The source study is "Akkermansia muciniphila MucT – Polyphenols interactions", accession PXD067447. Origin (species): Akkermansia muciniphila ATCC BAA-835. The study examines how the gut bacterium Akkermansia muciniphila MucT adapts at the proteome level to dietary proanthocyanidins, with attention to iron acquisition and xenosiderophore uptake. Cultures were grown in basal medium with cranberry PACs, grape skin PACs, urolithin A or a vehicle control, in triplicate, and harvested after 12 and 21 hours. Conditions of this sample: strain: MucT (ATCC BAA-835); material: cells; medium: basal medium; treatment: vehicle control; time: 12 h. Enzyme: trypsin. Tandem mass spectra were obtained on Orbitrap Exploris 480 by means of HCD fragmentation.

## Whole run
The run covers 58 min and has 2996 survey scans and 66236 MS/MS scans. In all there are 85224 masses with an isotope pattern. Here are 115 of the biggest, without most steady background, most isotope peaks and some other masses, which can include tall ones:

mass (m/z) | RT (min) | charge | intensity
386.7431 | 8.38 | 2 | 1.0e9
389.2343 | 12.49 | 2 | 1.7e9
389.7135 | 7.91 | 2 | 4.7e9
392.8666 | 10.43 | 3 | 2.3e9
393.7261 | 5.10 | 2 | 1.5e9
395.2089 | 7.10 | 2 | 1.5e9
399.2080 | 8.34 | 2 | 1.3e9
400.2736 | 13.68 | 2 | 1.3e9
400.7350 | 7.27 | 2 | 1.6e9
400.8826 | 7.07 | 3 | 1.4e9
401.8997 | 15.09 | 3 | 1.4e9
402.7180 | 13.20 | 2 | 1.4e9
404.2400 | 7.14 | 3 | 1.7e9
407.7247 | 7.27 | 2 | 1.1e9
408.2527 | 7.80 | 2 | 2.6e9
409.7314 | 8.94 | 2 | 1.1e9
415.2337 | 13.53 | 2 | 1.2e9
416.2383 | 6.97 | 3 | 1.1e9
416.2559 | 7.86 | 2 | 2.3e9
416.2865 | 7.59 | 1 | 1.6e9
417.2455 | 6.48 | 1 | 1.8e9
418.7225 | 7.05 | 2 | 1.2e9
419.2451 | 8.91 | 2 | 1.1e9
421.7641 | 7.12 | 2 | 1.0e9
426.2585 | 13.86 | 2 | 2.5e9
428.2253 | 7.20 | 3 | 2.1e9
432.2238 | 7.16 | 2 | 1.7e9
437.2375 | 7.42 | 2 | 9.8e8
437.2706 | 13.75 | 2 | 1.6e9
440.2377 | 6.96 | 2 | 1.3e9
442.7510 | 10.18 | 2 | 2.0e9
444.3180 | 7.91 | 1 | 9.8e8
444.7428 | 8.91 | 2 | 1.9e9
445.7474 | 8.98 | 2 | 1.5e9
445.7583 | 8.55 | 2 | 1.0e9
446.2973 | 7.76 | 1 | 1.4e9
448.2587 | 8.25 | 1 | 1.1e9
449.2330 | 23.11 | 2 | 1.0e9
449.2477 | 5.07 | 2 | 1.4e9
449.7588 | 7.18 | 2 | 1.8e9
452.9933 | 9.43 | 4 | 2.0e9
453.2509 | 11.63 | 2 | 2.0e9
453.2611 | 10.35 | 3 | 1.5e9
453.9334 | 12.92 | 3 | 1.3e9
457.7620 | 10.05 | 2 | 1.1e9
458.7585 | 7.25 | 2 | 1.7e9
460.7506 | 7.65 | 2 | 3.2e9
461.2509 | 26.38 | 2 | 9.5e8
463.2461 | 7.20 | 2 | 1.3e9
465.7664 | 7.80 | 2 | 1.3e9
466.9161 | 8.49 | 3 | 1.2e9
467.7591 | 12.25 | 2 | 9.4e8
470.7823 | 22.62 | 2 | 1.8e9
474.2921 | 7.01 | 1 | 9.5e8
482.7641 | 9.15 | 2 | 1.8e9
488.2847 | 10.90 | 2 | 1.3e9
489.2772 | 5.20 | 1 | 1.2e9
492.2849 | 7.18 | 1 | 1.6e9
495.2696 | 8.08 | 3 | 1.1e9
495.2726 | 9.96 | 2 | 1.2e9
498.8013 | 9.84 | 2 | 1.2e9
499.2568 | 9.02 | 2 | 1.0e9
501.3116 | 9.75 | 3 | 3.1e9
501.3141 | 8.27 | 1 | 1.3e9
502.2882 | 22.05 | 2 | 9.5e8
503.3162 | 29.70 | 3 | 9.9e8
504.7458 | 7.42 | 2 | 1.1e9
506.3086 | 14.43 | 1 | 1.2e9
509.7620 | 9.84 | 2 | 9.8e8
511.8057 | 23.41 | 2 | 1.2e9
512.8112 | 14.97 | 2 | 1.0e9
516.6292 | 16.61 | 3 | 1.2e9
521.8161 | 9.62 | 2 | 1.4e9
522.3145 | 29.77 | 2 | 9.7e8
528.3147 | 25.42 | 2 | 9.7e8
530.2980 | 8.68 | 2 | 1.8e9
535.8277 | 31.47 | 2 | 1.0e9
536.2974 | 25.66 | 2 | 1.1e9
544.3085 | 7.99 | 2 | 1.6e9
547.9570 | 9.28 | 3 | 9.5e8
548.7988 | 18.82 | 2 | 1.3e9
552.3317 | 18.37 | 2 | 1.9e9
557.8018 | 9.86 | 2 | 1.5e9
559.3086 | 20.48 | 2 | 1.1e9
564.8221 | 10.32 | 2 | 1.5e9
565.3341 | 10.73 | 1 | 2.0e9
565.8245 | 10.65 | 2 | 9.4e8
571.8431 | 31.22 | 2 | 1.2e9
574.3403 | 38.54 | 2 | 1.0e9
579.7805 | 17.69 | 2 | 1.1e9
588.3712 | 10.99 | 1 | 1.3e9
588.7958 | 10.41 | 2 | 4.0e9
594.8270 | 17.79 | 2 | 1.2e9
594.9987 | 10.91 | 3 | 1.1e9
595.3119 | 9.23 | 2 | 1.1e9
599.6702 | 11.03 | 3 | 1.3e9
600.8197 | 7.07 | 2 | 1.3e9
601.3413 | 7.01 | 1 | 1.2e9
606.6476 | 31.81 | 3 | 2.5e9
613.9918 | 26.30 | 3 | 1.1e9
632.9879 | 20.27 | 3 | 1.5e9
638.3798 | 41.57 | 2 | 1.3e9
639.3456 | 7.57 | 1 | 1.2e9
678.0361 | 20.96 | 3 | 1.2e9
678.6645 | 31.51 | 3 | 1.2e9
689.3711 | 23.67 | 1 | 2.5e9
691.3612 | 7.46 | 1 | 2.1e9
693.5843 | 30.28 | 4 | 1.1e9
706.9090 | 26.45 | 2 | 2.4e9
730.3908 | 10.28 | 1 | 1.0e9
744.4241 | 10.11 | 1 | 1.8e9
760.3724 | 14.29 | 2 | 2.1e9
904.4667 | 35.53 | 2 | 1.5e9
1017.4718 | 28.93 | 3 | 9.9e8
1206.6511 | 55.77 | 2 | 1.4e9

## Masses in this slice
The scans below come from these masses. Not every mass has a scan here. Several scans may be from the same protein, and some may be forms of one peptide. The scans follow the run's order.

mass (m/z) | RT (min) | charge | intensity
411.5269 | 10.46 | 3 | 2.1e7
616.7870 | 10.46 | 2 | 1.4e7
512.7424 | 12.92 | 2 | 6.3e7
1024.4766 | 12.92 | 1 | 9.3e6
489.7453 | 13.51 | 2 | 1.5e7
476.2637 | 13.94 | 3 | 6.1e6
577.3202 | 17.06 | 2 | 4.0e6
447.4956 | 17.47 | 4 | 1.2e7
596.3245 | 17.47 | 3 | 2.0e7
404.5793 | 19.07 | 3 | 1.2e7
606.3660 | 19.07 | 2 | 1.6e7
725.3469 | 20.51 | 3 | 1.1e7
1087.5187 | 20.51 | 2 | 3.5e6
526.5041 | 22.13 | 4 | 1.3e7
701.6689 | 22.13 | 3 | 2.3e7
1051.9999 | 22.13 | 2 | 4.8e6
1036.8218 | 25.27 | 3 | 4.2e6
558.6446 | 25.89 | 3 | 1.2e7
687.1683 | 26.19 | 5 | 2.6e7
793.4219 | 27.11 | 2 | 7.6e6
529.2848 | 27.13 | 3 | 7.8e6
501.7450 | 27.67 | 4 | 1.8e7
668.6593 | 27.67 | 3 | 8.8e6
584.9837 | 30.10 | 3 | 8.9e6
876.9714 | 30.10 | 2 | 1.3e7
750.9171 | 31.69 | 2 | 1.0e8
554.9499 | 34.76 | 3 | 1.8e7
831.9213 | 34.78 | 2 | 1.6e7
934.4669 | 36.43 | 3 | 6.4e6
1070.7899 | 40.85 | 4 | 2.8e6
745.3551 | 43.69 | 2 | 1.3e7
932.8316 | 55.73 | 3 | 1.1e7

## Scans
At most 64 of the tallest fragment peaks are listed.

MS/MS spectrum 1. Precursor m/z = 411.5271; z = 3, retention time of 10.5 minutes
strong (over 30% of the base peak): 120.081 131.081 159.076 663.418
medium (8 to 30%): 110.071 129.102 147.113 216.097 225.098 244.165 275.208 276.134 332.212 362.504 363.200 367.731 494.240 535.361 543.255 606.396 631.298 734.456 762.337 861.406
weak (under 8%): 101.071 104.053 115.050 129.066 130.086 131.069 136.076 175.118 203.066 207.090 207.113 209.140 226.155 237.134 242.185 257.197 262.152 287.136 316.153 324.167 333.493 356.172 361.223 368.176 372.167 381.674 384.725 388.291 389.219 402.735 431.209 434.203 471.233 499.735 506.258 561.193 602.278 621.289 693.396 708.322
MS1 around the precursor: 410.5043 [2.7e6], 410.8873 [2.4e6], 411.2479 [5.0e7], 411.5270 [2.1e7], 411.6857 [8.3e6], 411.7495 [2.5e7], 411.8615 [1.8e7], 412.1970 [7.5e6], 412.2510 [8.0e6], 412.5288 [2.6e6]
Sequences that fit:
1) FSHVMHMTSR - 99%
Marked peaks:
175.12	y1
262.15	y2
363.20	y3
494.24	y4
631.30	y5
316.15	y5++
762.34	y6
381.67	y6++
861.41	y7
431.21	y7++
499.74	y8++
333.49	y8+++
543.26	y9++
362.50	y9+++
372.17	b3
471.23	b4
602.28	b5
207.11	a2
324.17	internal SHV
368.18	internal HVM
104.05	immonium M
110.07	immonium H
120.08	immonium F
Probable second peptide in the scan: SAGAFLKK (2+), giving y1 147.11, b2 159.08, b3 216.10, y2 275.21, b4 287.14, y3 388.29, b5 434.20, y4 535.36, y5 606.40, y6 663.42, y7 734.46

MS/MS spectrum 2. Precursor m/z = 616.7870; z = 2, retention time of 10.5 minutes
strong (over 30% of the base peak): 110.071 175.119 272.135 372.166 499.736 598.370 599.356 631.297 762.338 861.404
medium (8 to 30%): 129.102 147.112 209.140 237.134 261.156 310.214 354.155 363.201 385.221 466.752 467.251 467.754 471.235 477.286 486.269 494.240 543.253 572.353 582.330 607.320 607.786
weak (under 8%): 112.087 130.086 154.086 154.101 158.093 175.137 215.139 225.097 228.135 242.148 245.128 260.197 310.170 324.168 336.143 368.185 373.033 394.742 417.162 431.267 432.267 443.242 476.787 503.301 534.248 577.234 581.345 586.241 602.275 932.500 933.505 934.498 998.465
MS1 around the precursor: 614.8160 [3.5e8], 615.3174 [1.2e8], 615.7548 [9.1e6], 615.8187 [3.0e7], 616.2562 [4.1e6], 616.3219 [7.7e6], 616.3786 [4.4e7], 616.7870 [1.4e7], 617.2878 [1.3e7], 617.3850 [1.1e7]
The same neutral mass as scan 1, in a different charge state and at about the same time. Shared peaks include scan 1's y1, y3, y4, y5, y6, y7, y8++ and y9++.
Sequences that fit:
1) FSHVMHMTSR - 99%
Marked peaks:
175.12	y1
363.20	y3
494.24	y4
631.30	y5
762.34	y6
861.40	y7
998.47	y8
499.74	y8++
543.25	y9++
372.17	b3
471.24	b4
602.28	b5
158.09	y1-NH3
534.25	y9-H2O++
354.16	b3-H2O
443.24	a4
607.79	parent-H2O++
209.14	internal HV-CO
225.10	internal SH
237.13	internal HV
324.17	internal SHV
110.07	immonium H
112.09	immonium R-NH3

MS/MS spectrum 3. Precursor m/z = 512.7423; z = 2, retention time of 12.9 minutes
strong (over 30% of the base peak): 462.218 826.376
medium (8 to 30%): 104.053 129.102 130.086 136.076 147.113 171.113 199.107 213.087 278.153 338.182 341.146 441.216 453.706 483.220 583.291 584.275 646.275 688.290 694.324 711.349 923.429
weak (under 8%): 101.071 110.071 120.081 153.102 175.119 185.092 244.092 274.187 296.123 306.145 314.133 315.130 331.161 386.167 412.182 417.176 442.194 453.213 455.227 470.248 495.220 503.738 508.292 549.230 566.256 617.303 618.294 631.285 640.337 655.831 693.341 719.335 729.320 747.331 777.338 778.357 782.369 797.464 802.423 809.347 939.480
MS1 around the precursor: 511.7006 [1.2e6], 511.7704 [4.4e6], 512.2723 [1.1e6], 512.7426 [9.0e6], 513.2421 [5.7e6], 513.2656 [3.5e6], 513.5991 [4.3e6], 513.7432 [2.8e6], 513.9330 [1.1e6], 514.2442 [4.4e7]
Sequences that fit:
1) TPDQAAYMK - 99%
Marked peaks:
147.11	y1
278.15	y2
441.22	y3
583.29	y5
711.35	y6
826.38	y7
923.43	y8
462.22	y8++
199.11	b2
314.13	b3
442.19	b4
747.33	b7
129.10	y1-H2O
130.09	y1-NH3
694.32	y6-NH3
809.35	y7-NH3
453.21	y8-H2O++
453.71	y8-NH3++
296.12	b3-H2O
495.22	b5-H2O
566.26	b6-H2O
729.32	b7-H2O
171.11	a2
719.34	a7
503.74	parent-H2O++
185.09	internal PD-CO
213.09	internal PD
244.09	internal DQ
306.15	internal AAY
315.13	internal DQA
341.15	internal PDQ
386.17	internal DQAA
412.18	internal PDQA
483.22	internal PDQAA
101.07	immonium Q
104.05	immonium M
136.08	immonium Y

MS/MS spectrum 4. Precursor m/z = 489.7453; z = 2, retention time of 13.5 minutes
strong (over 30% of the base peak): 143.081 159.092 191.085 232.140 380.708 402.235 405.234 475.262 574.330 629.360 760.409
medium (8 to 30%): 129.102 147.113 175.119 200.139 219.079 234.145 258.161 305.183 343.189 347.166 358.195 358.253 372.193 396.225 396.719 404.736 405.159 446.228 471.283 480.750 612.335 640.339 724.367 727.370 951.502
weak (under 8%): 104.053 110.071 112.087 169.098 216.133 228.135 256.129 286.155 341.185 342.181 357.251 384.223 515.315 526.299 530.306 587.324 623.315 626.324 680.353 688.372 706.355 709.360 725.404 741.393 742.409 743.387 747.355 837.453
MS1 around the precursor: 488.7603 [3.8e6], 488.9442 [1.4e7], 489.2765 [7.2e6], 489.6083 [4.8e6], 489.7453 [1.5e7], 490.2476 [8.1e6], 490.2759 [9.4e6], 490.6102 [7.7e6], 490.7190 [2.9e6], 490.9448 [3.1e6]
Sequences that fit:
1) SMWVKDGR - 99%
Marked peaks:
175.12	y1
232.14	y2
347.17	y3
475.26	y4
574.33	y5
760.41	y6
380.71	y6++
446.23	y7++
219.08	b2
405.16	b3
747.36	b6
743.39	y6-NH3
372.19	y6-NH3++
191.09	a2
258.16	internal WV-CO
286.16	internal WV
104.05	immonium M
112.09	immonium R-NH3
159.09	immonium W

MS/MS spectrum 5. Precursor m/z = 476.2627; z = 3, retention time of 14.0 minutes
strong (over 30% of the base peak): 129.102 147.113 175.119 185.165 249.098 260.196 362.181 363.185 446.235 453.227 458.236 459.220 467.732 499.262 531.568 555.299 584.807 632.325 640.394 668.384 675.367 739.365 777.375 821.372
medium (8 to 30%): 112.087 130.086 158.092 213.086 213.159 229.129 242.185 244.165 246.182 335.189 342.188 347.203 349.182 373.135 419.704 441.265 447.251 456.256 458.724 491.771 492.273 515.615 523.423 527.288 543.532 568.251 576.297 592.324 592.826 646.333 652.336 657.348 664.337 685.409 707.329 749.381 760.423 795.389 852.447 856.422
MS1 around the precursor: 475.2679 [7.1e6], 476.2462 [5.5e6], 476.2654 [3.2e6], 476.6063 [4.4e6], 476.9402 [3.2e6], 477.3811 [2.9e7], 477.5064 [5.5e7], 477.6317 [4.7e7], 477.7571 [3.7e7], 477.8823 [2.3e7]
Sequences that fit: unknown
Seems to contain ions of: LNRDFMR (2+), giving y1 175.12, y3 453.23, b4 499.26, y4 568.25, b5 646.33, b6 777.38

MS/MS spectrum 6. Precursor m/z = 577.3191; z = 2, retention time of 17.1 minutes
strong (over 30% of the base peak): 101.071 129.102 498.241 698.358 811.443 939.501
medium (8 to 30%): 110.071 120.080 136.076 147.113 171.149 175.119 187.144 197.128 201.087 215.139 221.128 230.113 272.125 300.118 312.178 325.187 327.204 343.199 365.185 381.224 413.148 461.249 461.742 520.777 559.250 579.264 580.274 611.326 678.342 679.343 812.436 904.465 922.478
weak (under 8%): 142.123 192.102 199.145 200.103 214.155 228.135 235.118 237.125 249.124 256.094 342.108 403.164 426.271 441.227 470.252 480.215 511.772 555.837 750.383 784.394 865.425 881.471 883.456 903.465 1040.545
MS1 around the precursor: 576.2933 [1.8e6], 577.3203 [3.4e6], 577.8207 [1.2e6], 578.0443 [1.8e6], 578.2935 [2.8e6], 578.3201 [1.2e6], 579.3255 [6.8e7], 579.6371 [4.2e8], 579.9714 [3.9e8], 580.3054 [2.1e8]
Sequences that fit:
1) LTQLSLGEHR - 50%
2) LTQISLGEHR - 50%
Marked peaks (top candidate):
175.12	y1
312.18	y2
498.24	y4
611.33	y5
698.36	y6
811.44	y7
939.50	y8
470.25	y8++
1040.55	y9
520.78	y9++
215.14	b2
343.20	b3
922.48	y8-NH3
461.25	y8-H2O++
461.74	y8-NH3++
511.77	y9-H2O++
197.13	b2-H2O
325.19	b3-H2O
187.14	a2
230.11	internal TQ
101.07	immonium Q
110.07	immonium H

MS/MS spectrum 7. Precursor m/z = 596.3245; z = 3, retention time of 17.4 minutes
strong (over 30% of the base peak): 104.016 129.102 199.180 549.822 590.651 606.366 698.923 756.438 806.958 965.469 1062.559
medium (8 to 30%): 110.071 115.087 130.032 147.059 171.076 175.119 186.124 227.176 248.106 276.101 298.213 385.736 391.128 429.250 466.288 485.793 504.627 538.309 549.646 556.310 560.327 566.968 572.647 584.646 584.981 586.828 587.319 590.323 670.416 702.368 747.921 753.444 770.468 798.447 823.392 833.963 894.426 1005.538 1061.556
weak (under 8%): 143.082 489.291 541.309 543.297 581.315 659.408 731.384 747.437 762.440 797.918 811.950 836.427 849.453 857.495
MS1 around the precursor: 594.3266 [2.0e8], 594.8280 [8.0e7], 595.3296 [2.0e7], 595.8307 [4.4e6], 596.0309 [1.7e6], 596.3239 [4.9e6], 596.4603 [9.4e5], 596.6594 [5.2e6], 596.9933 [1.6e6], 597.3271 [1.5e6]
Sequences that fit:
1) C[+71.0371]TDGKLQLSPIAGTRR - 90%
Marked peaks:
175.12	y1
489.29	y4
560.33	y5
770.47	y7
385.74	y7++
857.50	y8
429.25	y8++
485.79	y9++
549.82	y10++
606.37	y11++
670.42	y12++
698.92	y13++
466.29	y13+++
756.44	y14++
504.63	y14+++
806.96	y15++
538.31	y15+++
276.10	b2
391.13	b3
543.30	y5-NH3
753.44	y7-NH3
541.31	y10-NH3++
747.44	y14-H2O++
747.92	y14-NH3++
798.45	y15-NH3++
797.92	b15-H2O++
147.06	a1
248.11	a2
590.32	parent-H2O+++
590.65	parent-NH3+++
186.12	internal GK

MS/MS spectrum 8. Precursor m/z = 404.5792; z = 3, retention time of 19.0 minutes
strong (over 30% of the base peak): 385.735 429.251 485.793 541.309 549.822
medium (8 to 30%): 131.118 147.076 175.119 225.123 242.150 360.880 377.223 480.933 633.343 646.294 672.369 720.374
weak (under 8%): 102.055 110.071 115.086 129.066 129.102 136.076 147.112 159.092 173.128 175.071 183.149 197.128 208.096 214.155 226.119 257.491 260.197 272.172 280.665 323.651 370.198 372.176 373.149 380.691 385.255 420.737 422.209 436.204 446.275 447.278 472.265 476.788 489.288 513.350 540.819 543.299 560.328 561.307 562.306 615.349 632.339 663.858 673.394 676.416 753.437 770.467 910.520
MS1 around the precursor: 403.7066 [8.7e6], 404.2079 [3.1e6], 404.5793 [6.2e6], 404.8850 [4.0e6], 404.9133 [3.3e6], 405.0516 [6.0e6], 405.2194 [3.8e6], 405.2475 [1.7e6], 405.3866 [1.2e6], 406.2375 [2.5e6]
Against scan 7, the neutral mass is about 575.24 Da lighter. The peaks in common include that scan's y1, y4, y5, y7, y7++, y8++, y9++ and y10++.
Sequences that fit:
1) LQLSPIAGTRR - 99%
Marked peaks:
175.12	y1
489.29	y4
560.33	y5
280.67	y5++
770.47	y7
385.74	y7++
429.25	y8++
485.79	y9++
549.82	y10++
242.15	b2
472.27	y4-NH3
543.30	y5-NH3
753.44	y7-NH3
377.22	y7-NH3++
420.74	y8-NH3++
476.79	y9-H2O++
540.82	y10-H2O++
541.31	y10-NH3++
225.12	b2-NH3
214.16	a2
129.07	internal AG

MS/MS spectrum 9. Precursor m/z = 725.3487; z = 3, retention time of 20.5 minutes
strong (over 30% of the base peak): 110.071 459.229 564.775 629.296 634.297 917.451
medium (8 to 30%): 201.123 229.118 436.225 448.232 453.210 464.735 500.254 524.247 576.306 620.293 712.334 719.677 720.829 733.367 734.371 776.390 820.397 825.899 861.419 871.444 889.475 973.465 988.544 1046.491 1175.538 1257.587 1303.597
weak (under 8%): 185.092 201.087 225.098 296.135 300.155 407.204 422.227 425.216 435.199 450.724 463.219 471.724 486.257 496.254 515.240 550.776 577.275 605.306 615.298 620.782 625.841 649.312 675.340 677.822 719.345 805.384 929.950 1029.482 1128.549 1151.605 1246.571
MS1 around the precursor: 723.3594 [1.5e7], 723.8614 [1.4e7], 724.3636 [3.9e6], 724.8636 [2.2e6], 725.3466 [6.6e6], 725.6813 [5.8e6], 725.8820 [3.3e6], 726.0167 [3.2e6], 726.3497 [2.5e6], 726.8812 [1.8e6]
Sequences that fit:
1) DLSHAPLHGAEEPSVGEVC[+71.0371]R - 70%
Marked peaks:
448.23	y3
577.28	y4
634.30	y5
733.37	y6
820.40	y7
917.45	y8
459.23	y8++
1046.49	y9
1175.54	y10
1246.57	y11
1303.60	y12
720.83	y13++
825.90	y15++
861.42	y16++
929.95	y17++
973.47	y18++
649.31	y18+++
229.12	b2
453.21	b4
524.25	b5
871.44	b8
436.23	b8++
464.74	b9++
500.25	b10++
1128.55	b11
564.78	b11++
1257.59	b12
629.30	b12++
677.82	b13++
515.24	y9-NH3++
435.20	b4-H2O
620.29	b12-H2O++
712.33	b14-H2O++
201.12	a2
425.22	a4
496.25	a5
719.35	parent-H2O+++
719.68	parent-NH3+++
185.09	internal PS
201.09	internal AE
225.10	internal SH
296.14	internal SHA
605.31	internal PLHGAE
110.07	immonium H

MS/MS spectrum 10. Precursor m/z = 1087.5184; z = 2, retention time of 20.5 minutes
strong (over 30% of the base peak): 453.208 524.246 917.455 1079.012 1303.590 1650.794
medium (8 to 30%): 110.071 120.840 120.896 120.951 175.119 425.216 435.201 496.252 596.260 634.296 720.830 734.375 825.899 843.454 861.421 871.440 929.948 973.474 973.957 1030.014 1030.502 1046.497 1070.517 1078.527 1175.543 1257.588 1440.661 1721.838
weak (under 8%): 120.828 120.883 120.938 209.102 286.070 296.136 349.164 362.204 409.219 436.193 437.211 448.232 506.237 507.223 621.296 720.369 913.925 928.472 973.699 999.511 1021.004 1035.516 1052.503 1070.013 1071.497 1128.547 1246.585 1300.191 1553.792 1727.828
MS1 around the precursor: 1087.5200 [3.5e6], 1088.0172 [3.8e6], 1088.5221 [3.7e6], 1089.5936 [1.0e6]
Sequences that fit:
1) DLSHAPLHGAEEPSVGEVC[+71.0371]R - 90%
Marked peaks:
175.12	y1
349.16	y2
448.23	y3
634.30	y5
917.46	y8
1046.50	y9
1175.54	y10
1246.59	y11
1303.59	y12
1440.66	y13
720.83	y13++
1650.79	y15
825.90	y15++
1721.84	y16
861.42	y16++
929.95	y17++
973.47	y18++
1030.01	y19++
453.21	b4
524.25	b5
621.30	b6
734.38	b7
871.44	b8
928.47	b9
999.51	b10
1128.55	b11
1257.59	b12
1021.00	y19-H2O++
435.20	b4-H2O
506.24	b5-H2O
425.22	a4
496.25	a5
843.45	a8
1078.53	parent-H2O++
1079.01	parent-NH3++
209.10	internal HA
296.14	internal SHA
409.22	internal LSHA
110.07	immonium H

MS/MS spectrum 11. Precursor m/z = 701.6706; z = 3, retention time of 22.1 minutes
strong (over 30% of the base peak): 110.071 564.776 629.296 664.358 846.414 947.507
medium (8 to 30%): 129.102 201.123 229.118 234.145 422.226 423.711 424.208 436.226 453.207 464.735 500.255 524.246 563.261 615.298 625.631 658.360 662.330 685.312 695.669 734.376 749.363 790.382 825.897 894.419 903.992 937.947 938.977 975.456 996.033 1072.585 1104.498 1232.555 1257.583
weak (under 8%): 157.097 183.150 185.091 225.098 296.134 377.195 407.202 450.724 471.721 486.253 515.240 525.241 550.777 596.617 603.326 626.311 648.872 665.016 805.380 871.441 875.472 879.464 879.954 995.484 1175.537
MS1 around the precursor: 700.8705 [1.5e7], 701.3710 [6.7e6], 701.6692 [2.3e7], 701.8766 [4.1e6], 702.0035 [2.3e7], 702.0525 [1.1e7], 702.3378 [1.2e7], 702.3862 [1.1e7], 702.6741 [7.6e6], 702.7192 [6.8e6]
Relative to scan 10, this peptide measures about 71.03 Da lighter. The peaks in common include scan 10's b4, b5, b7, b8 and b12. Shifted by that mass: that scan's y3 to 377.20, y5 to 563.26, y8 to 846.41, y9 to 975.46, y10 to 1104.50.
Sequences that fit:
1) DLSHAPLHGAEEPSVGEVCR - 99%
Marked peaks:
377.20	y3
563.26	y5
662.33	y6
749.36	y7
846.41	y8
423.71	y8++
975.46	y9
1104.50	y10
1175.54	y11
1232.56	y12
685.31	y13++
790.38	y15++
825.90	y16++
894.42	y17++
596.62	y17+++
937.95	y18++
625.63	y18+++
229.12	b2
453.21	b4
524.25	b5
734.38	b7
871.44	b8
436.23	b8++
464.74	b9++
500.26	b10++
564.78	b11++
1257.58	b12
629.30	b12++
201.12	a2
695.67	parent-H2O+++
129.10	internal VG-CO
157.10	internal VG
185.09	internal PS
225.10	internal SH
296.13	internal SHA
110.07	immonium H

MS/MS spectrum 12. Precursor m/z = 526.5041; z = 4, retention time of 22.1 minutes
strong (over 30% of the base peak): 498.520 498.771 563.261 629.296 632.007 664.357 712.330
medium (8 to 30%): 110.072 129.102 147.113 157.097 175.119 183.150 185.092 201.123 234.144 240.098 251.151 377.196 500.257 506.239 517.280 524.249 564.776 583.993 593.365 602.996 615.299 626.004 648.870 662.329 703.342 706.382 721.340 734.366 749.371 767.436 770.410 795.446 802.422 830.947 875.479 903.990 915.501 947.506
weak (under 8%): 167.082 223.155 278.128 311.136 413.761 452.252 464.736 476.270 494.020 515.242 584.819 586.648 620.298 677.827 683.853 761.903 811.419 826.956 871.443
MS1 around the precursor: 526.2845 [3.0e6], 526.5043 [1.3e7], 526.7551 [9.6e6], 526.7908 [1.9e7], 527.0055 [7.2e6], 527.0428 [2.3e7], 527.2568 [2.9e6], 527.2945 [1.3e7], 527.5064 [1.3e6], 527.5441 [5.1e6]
Same neutral mass as scan 11, at another charge and at about the same time. Shared peaks include that scan's b8, b9++, b10++, b11++, b12++, y3, y5 and y6.
Sequences that fit:
1) DLSHAPLHGAEEPSVGEVCR - 99%
Marked peaks:
175.12	y1
278.13	y2
377.20	y3
506.24	y4
563.26	y5
662.33	y6
524.25	b5
871.44	b8
464.74	b9++
500.26	b10++
564.78	b11++
629.30	b12++
677.83	b13++
721.34	b14++
620.30	b12-H2O++
712.33	b14-H2O++
201.12	a2
110.07	immonium H

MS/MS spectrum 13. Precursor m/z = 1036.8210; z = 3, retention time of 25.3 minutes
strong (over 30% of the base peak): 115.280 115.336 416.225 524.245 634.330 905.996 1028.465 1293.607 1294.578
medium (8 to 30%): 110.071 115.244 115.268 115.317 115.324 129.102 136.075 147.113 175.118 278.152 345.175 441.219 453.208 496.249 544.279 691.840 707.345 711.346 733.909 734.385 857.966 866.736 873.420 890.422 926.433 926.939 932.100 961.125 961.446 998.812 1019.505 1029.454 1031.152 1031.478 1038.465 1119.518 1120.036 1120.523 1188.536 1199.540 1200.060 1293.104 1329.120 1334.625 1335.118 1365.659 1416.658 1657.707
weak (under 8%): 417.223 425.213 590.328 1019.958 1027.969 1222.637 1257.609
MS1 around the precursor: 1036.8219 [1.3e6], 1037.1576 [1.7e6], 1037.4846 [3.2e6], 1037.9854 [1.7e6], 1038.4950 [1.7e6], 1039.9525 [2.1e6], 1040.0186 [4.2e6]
Compared with scan 11, the neutral mass is about 1005.45 Da heavier. Recurring here: that scan's b4, b5, b7 and b12. Moved by the same mass, divided by the ion's charge: that scan's y8++ to 926.43 (y17++ here), y15++ to 1293.10 (y24++ here).
Sequences that fit:
1) DLSHAPLHGAEEPSVGEVCRTPDQAAYMK - 90%
Marked peaks:
147.11	y1
278.15	y2
441.22	y3
711.35	y6
691.84	y12++
926.43	y17++
1119.52	y21++
1293.10	y24++
453.21	b4
524.25	b5
734.39	b7
1257.61	b12
1199.54	b23++
1334.63	b26++
129.10	y1-H2O
425.21	a4
496.25	a5
1031.15	parent-NH3+++
110.07	immonium H
136.08	immonium Y
926.94	y17++ M+1
1031.48	parent-NH3+++ M+1
1335.12	b26++ M+1

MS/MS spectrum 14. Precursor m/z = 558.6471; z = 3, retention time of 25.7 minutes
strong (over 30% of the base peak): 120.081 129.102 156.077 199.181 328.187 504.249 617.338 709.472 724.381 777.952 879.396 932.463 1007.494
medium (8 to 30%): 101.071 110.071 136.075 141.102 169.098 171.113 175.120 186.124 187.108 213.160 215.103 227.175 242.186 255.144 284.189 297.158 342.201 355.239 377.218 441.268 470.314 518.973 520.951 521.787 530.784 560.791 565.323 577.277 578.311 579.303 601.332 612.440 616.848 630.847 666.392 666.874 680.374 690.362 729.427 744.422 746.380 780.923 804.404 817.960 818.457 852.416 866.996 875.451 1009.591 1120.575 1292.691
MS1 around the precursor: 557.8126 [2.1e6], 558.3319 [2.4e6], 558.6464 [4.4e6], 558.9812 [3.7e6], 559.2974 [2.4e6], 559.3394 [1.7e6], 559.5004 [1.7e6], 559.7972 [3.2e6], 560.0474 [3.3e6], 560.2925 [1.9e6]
Sequences that fit:
1) IIDVILKGEDHVSVH - 99%
Marked peaks:
156.08	y1
255.14	y2
879.40	y8
1007.49	y9
504.25	y9++
1120.58	y10
560.79	y10++
724.38	y13++
780.92	y14++
520.95	y14+++
227.18	b2
342.20	b3
441.27	b4
666.87	b12++
199.18	a2
169.10	internal VS-H2O
186.12	internal KG
187.11	internal VS
213.16	internal VI
215.10	internal DV
242.19	internal LK
328.19	internal IDV
110.07	immonium H

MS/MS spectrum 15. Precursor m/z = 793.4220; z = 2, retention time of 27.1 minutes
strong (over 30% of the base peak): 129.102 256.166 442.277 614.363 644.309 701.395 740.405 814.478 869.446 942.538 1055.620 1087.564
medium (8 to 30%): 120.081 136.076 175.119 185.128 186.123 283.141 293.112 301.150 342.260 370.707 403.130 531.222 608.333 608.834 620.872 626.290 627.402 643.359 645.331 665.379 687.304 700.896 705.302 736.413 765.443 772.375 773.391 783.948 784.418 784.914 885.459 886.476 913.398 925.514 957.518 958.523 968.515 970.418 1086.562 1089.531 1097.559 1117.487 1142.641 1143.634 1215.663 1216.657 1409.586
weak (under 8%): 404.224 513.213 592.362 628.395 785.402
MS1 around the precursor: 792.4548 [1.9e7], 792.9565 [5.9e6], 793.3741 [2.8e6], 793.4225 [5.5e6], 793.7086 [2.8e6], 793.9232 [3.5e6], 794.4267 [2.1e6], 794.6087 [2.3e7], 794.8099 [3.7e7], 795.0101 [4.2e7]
Sequences that fit:
1) [+26.0157]-CTDGKLQLSPIAGTR - 85%
Marked peaks:
175.12	y1
404.22	y4
614.36	y6
701.40	y7
814.48	y8
942.54	y9
1055.62	y10
592.36	y11++
620.87	y12++
403.13	b4
531.22	b5
644.31	b6
885.46	b8
925.51	y9-NH3
513.21	b5-H2O
784.42	parent-H2O++
784.91	parent-NH3++
185.13	internal IA
186.12	internal GK
301.15	internal DGK

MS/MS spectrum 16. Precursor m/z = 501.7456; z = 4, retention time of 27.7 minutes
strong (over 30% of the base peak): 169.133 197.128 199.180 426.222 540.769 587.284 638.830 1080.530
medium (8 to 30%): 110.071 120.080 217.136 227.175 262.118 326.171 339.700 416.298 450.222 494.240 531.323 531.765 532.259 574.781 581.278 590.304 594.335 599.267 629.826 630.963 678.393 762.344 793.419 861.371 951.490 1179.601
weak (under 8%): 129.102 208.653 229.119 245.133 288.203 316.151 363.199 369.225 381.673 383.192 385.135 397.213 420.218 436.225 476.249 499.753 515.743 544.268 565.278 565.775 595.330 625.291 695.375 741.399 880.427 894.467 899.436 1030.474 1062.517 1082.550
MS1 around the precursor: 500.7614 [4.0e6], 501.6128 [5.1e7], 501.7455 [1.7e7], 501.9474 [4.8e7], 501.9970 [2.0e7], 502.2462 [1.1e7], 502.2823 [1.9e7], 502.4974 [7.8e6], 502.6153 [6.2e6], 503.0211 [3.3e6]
Compared with scan 1, this peptide measures about 771.39 Da heavier. Shared peaks include scan 1's y3, y4, y5++, y6 and y6++.
Sequences that fit:
1) LMEIERFSHVMHMTSR - 90%
Marked peaks:
363.20	y3
494.24	y4
316.15	y5++
762.34	y6
381.67	y6++
544.27	y13+++
880.43	y14++
587.28	y14+++
630.96	y15+++
245.13	b2
217.14	a2
110.07	immonium H
120.08	immonium F
Probable second peptide in the scan: ILPVEGTDFDLRK (3+), giving b2 227.18, y3 416.30, y4 531.32, y5 678.39, y6 793.42, y7 894.47, y8 951.49, y9 1080.53, y10 1179.60

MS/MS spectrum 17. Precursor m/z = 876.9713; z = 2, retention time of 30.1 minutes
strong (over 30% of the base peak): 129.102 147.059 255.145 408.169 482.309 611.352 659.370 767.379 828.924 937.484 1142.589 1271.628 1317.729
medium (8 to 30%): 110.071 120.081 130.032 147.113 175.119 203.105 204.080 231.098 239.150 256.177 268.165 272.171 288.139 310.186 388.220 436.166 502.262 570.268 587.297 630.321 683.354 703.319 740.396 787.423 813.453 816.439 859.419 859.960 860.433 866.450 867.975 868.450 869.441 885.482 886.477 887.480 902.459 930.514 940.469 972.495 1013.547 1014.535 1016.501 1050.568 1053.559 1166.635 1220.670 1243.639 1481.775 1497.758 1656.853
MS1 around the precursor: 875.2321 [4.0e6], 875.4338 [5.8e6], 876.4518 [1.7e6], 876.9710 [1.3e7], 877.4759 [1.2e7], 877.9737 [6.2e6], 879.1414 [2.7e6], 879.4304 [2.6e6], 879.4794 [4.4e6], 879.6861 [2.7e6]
Sequences that fit:
1) VRAMEILAEEEPLPR - 99%
Marked peaks:
175.12	y1
272.17	y2
482.31	y4
611.35	y5
740.40	y6
869.44	y7
940.47	y8
1053.56	y9
1166.64	y10
1497.76	y13
256.18	b2
587.30	b5
1013.55	b9
1142.59	b10
1271.63	b11
1481.78	b13
255.15	y2-NH3
239.15	b2-NH3
310.19	b3-NH3
570.27	b5-NH3
683.35	b6-NH3
1243.64	a11
868.45	parent-NH3++

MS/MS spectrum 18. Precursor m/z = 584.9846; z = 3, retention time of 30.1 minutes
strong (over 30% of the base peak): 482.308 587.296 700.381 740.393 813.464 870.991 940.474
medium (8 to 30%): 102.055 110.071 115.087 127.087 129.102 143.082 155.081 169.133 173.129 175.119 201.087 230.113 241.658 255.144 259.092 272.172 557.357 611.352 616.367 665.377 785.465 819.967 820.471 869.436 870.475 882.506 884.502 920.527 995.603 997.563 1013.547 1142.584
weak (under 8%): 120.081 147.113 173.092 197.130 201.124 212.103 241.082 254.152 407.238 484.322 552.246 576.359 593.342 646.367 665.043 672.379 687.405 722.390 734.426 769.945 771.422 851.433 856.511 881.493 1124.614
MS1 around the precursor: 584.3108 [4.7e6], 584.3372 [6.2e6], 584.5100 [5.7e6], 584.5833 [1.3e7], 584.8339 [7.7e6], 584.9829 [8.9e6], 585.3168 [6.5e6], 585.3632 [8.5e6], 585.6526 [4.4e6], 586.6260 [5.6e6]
Same neutral mass as scan 17, in a different charge state and at about the same time. The peaks in common include that scan's b10, y1, y2, y4, y5, y6, y7 and y8.
Sequences that fit:
1) VRAMEILAEEEPLPR - 99%
Marked peaks:
175.12	y1
272.17	y2
482.31	y4
241.66	y4++
611.35	y5
740.39	y6
869.44	y7
940.47	y8
587.30	b5
700.38	b6
813.46	b7
407.24	b7++
884.50	b8
1013.55	b9
1142.58	b10
255.14	y2-NH3
593.34	y5-H2O
722.39	y6-H2O
851.43	y7-H2O
120.08	b2-NH3++
785.47	a7
856.51	a8
173.09	internal AE-CO
201.09	internal AE
241.08	internal EE-H2O
259.09	internal EE
102.06	immonium E

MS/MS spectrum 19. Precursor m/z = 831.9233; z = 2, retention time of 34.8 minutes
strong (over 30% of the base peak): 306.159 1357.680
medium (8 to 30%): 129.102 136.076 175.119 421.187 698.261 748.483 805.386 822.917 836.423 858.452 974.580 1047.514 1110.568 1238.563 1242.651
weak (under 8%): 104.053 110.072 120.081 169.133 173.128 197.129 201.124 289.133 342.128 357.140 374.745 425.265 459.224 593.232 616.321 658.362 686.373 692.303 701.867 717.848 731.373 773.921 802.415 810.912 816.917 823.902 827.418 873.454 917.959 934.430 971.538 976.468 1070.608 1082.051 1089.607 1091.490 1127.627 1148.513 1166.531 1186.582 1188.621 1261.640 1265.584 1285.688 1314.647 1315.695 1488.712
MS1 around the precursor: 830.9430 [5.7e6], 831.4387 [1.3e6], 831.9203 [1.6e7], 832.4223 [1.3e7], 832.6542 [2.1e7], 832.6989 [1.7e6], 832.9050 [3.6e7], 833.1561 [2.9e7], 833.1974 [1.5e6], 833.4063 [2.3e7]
Sequences that fit:
1) SLMQRLELVGDDMR - 99%
Marked peaks:
175.12	y1
306.16	y2
421.19	y3
593.23	y5
692.30	y6
805.39	y7
934.43	y8
1047.51	y9
201.12	b2
616.32	b5
858.45	b7
971.54	b8
1070.61	b9
1127.63	b10
1242.65	b11
1357.68	b12
1488.71	b13
289.13	y2-NH3
1186.58	y10-NH3
1314.65	y11-NH3
173.13	a2
822.92	parent-H2O++
104.05	immonium M
Probable second peptide in the scan: KLDETVYDDSVLDYPGDSPEDPEPLLIHR (4+), giving y3 425.27, b6 686.37, y6 748.48, y8 974.58, y9 1089.61, b11 1265.58, y11 1315.70

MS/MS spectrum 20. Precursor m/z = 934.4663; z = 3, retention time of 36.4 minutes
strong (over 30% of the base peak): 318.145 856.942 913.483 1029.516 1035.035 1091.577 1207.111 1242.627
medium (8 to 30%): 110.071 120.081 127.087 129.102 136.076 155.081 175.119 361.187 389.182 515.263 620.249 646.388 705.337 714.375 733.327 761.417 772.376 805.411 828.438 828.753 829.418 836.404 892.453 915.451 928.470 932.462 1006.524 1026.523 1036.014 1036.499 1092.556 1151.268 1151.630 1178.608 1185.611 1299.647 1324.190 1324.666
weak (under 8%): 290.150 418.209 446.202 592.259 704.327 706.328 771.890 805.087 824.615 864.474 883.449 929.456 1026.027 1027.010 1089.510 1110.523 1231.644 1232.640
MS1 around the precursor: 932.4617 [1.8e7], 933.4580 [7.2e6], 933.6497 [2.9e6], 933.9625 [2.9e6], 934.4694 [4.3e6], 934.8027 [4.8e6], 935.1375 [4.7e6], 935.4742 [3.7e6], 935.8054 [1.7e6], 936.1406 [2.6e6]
Sequences that fit:
1) GPYAGC[+71.0371]IGWLGLDKNGVHMDSGITIR - 90%
Marked peaks:
175.12	y1
646.39	y6
761.42	y7
892.45	y8
1029.52	y9
515.26	y9++
1185.61	y11
1299.65	y12
714.38	y13++
771.89	y14++
828.44	y15++
856.94	y16++
913.48	y17++
1006.52	y18++
1035.04	y19++
1091.58	y20++
1178.61	y21++
1207.11	y22++
1242.63	y23++
828.75	y23+++
155.08	b2
318.15	b3
389.18	b4
446.20	b5
620.25	b6
733.33	b7
1089.51	b10
1026.03	y19-H2O++
1026.52	y19-NH3++
127.09	a2
290.15	a3
361.19	a4
418.21	a5
592.26	a6
705.34	a7
928.47	parent-H2O+++
110.07	immonium H
136.08	immonium Y

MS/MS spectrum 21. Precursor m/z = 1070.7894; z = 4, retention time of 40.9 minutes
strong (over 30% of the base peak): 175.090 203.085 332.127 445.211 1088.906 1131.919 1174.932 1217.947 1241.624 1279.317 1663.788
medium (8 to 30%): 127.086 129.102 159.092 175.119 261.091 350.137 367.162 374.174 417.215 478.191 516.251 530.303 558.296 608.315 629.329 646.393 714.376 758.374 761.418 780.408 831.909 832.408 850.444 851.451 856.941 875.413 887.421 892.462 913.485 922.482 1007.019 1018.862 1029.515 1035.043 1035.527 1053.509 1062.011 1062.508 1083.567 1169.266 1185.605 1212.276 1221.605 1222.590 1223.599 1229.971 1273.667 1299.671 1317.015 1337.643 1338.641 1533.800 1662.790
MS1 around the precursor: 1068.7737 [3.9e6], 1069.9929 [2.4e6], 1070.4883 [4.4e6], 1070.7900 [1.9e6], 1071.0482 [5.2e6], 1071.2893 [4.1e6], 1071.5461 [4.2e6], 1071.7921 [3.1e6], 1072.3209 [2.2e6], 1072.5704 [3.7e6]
Against scan 20, this peptide measures about 1478.75 Da heavier. Recurring here: scan 20's y8, y9, y11, y12, y13++, y16++, y17++ and y19++.
Sequences that fit:
1) AMEILAEEEPLPRGPYAGC[+71.0371]IGWLGLDKNGVHMDSGITIR - 60%
Marked peaks:
175.12	y1
646.39	y6
761.42	y7
892.46	y8
1029.52	y9
1185.61	y11
1299.67	y12
714.38	y13++
856.94	y16++
913.49	y17++
1035.04	y19++
1018.86	y28+++
1088.91	y30+++
1131.92	y31+++
1174.93	y32+++
1217.95	y33+++
1241.62	y34+++
1279.32	y35+++
1317.02	y36+++
203.09	b2
332.13	b3
445.21	b4
558.30	b5
629.33	b6
758.37	b7
887.42	b8
1212.28	b33+++
875.41	y8-NH3
175.09	a2
417.22	a4
530.30	a5
261.09	internal ME
374.17	internal MEI
159.09	immonium W

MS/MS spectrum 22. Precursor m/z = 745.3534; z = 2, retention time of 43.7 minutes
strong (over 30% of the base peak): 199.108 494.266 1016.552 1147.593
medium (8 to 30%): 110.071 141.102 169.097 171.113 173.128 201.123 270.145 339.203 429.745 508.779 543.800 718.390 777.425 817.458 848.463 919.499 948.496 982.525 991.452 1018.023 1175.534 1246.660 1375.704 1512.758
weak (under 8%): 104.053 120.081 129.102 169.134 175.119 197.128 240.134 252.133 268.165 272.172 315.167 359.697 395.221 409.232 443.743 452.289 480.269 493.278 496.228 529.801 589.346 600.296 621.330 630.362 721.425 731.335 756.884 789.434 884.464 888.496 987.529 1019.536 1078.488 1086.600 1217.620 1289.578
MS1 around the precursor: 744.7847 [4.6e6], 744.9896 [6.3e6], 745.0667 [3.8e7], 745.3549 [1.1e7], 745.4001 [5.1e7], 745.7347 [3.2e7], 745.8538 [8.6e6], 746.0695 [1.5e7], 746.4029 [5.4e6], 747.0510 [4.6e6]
Sequences that fit:
1) SINPSPYMFFMR - 90%
Marked peaks:
175.12	y1
600.30	y4
731.34	y5
991.45	y7
496.23	y7++
1078.49	y8
1175.53	y9
1289.58	y10
201.12	b2
315.17	b3
173.13	a2
104.05	immonium M
120.08	immonium F
Probable second peptide in the scan: TPAPVAALHEVMPAAFNELVR (3+), giving b2 199.11, b3 270.15, b8 721.43, y6 777.43, y7 848.46, y8 919.50, b10 987.53, y9 1016.55, b11 1086.60, y10 1147.59, y11 1246.66, y12 1375.70, y13 1512.76

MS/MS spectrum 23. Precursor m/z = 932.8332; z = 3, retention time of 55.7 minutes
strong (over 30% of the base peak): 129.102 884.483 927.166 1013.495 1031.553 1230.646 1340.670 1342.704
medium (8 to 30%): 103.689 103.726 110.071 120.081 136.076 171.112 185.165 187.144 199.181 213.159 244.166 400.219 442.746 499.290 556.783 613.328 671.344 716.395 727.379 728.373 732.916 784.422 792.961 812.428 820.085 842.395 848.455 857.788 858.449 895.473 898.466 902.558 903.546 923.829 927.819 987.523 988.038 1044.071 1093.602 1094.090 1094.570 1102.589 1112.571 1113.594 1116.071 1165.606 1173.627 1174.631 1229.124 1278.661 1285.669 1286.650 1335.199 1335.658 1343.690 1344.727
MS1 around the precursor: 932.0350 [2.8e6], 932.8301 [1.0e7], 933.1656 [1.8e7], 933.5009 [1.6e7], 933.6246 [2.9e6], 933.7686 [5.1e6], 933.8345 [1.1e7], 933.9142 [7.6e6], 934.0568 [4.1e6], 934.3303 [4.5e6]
Sequences that fit:
1) VTAQVNDGLDVLDILGAAFPAGTVSGAPK - 99%
Marked peaks:
244.17	y2
716.40	y8
884.48	y10
442.75	y10++
1031.55	y11
1102.59	y12
1173.63	y13
1230.65	y14
400.22	b4
499.29	b5
613.33	b6
898.47	b9
1013.50	b10
1340.67	b13
129.10	y1-H2O
120.08	immonium F
1174.63	y13 M+1

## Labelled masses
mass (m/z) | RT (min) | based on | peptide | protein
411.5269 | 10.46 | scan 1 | FSHVMHMTSR | Anthranilate synthase (B2ULG5)
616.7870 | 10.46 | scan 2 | FSHVMHMTSR | Anthranilate synthase (B2ULG5)
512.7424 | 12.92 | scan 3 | TPDQAAYMK | Anthranilate synthase (B2ULG5)
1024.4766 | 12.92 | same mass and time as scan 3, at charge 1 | TPDQAAYMK | Anthranilate synthase (B2ULG5)
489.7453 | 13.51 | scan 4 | SMWVKDGR | Anthranilate synthase (B2ULG5)
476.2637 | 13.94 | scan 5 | unassigned | -
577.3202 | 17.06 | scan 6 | LTQLSLGEHR (I or L uncertain) | Anthranilate synthase (B2ULG5)
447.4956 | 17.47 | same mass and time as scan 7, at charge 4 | C[+71.0371]TDGKLQLSPIAGTRR | Anthranilate synthase (B2ULG5)
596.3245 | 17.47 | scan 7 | C[+71.0371]TDGKLQLSPIAGTRR | Anthranilate synthase (B2ULG5)
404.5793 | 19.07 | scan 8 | LQLSPIAGTRR | Anthranilate synthase (B2ULG5)
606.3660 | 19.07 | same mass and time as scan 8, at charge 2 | LQLSPIAGTRR | Anthranilate synthase (B2ULG5)
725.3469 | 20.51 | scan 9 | DLSHAPLHGAEEPSVGEVC[+71.0371]R (uncertain) | Anthranilate synthase (B2ULG5), if the peptide is right
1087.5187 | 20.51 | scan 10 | DLSHAPLHGAEEPSVGEVC[+71.0371]R | Anthranilate synthase (B2ULG5)
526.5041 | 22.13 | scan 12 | DLSHAPLHGAEEPSVGEVCR | Anthranilate synthase (B2ULG5)
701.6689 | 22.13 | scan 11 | DLSHAPLHGAEEPSVGEVCR | Anthranilate synthase (B2ULG5)
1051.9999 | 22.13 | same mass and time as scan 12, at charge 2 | DLSHAPLHGAEEPSVGEVCR | Anthranilate synthase (B2ULG5)
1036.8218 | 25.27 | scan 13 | DLSHAPLHGAEEPSVGEVCRTPDQAAYMK | Anthranilate synthase (B2ULG5)
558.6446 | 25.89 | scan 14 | IIDVILKGEDHVSVH | Anthranilate synthase (B2ULG5)
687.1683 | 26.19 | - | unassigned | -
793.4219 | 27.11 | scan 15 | [+26.0157]-CTDGKLQLSPIAGTR | Anthranilate synthase (B2ULG5)
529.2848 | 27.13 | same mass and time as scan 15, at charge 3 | [+26.0157]-CTDGKLQLSPIAGTR | Anthranilate synthase (B2ULG5)
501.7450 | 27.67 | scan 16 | LMEIERFSHVMHMTSR | Anthranilate synthase (B2ULG5)
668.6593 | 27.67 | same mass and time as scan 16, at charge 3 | LMEIERFSHVMHMTSR | Anthranilate synthase (B2ULG5)
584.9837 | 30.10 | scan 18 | VRAMEILAEEEPLPR | Anthranilate synthase (B2ULG5)
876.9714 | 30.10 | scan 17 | VRAMEILAEEEPLPR | Anthranilate synthase (B2ULG5)
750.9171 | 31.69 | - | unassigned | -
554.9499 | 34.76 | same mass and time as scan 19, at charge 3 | SLMQRLELVGDDMR | Anthranilate synthase (B2ULG5)
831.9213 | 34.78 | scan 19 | SLMQRLELVGDDMR | Anthranilate synthase (B2ULG5)
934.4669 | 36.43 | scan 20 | GPYAGC[+71.0371]IGWLGLDKNGVHMDSGITIR | Anthranilate synthase (B2ULG5)
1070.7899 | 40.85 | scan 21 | AMEILAEEEPLPRGPYAGC[+71.0371]IGWLGLDKNGVHMDSGITIR (uncertain) | Anthranilate synthase (B2ULG5), if the peptide is right
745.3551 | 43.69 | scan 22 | SINPSPYMFFMR | Anthranilate synthase (B2ULG5)
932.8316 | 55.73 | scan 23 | VTAQVNDGLDVLDILGAAFPAGTVSGAPK | Anthranilate synthase (B2ULG5)

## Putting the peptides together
- Scans 1, 2, 3, 4, 6, 7, 8, 10, 11, 12, 13, 14, 15, 16, 17, 18, 19, 20, 22 and 23: 16 peptides of Anthranilate synthase (Amuc_1531, B2ULG5). These scans cover residues 91-104, 157-195, 235-246, 263-278, 328-421 and 449-463 of its 463 residues. Scans 9 and 21 may belong here too.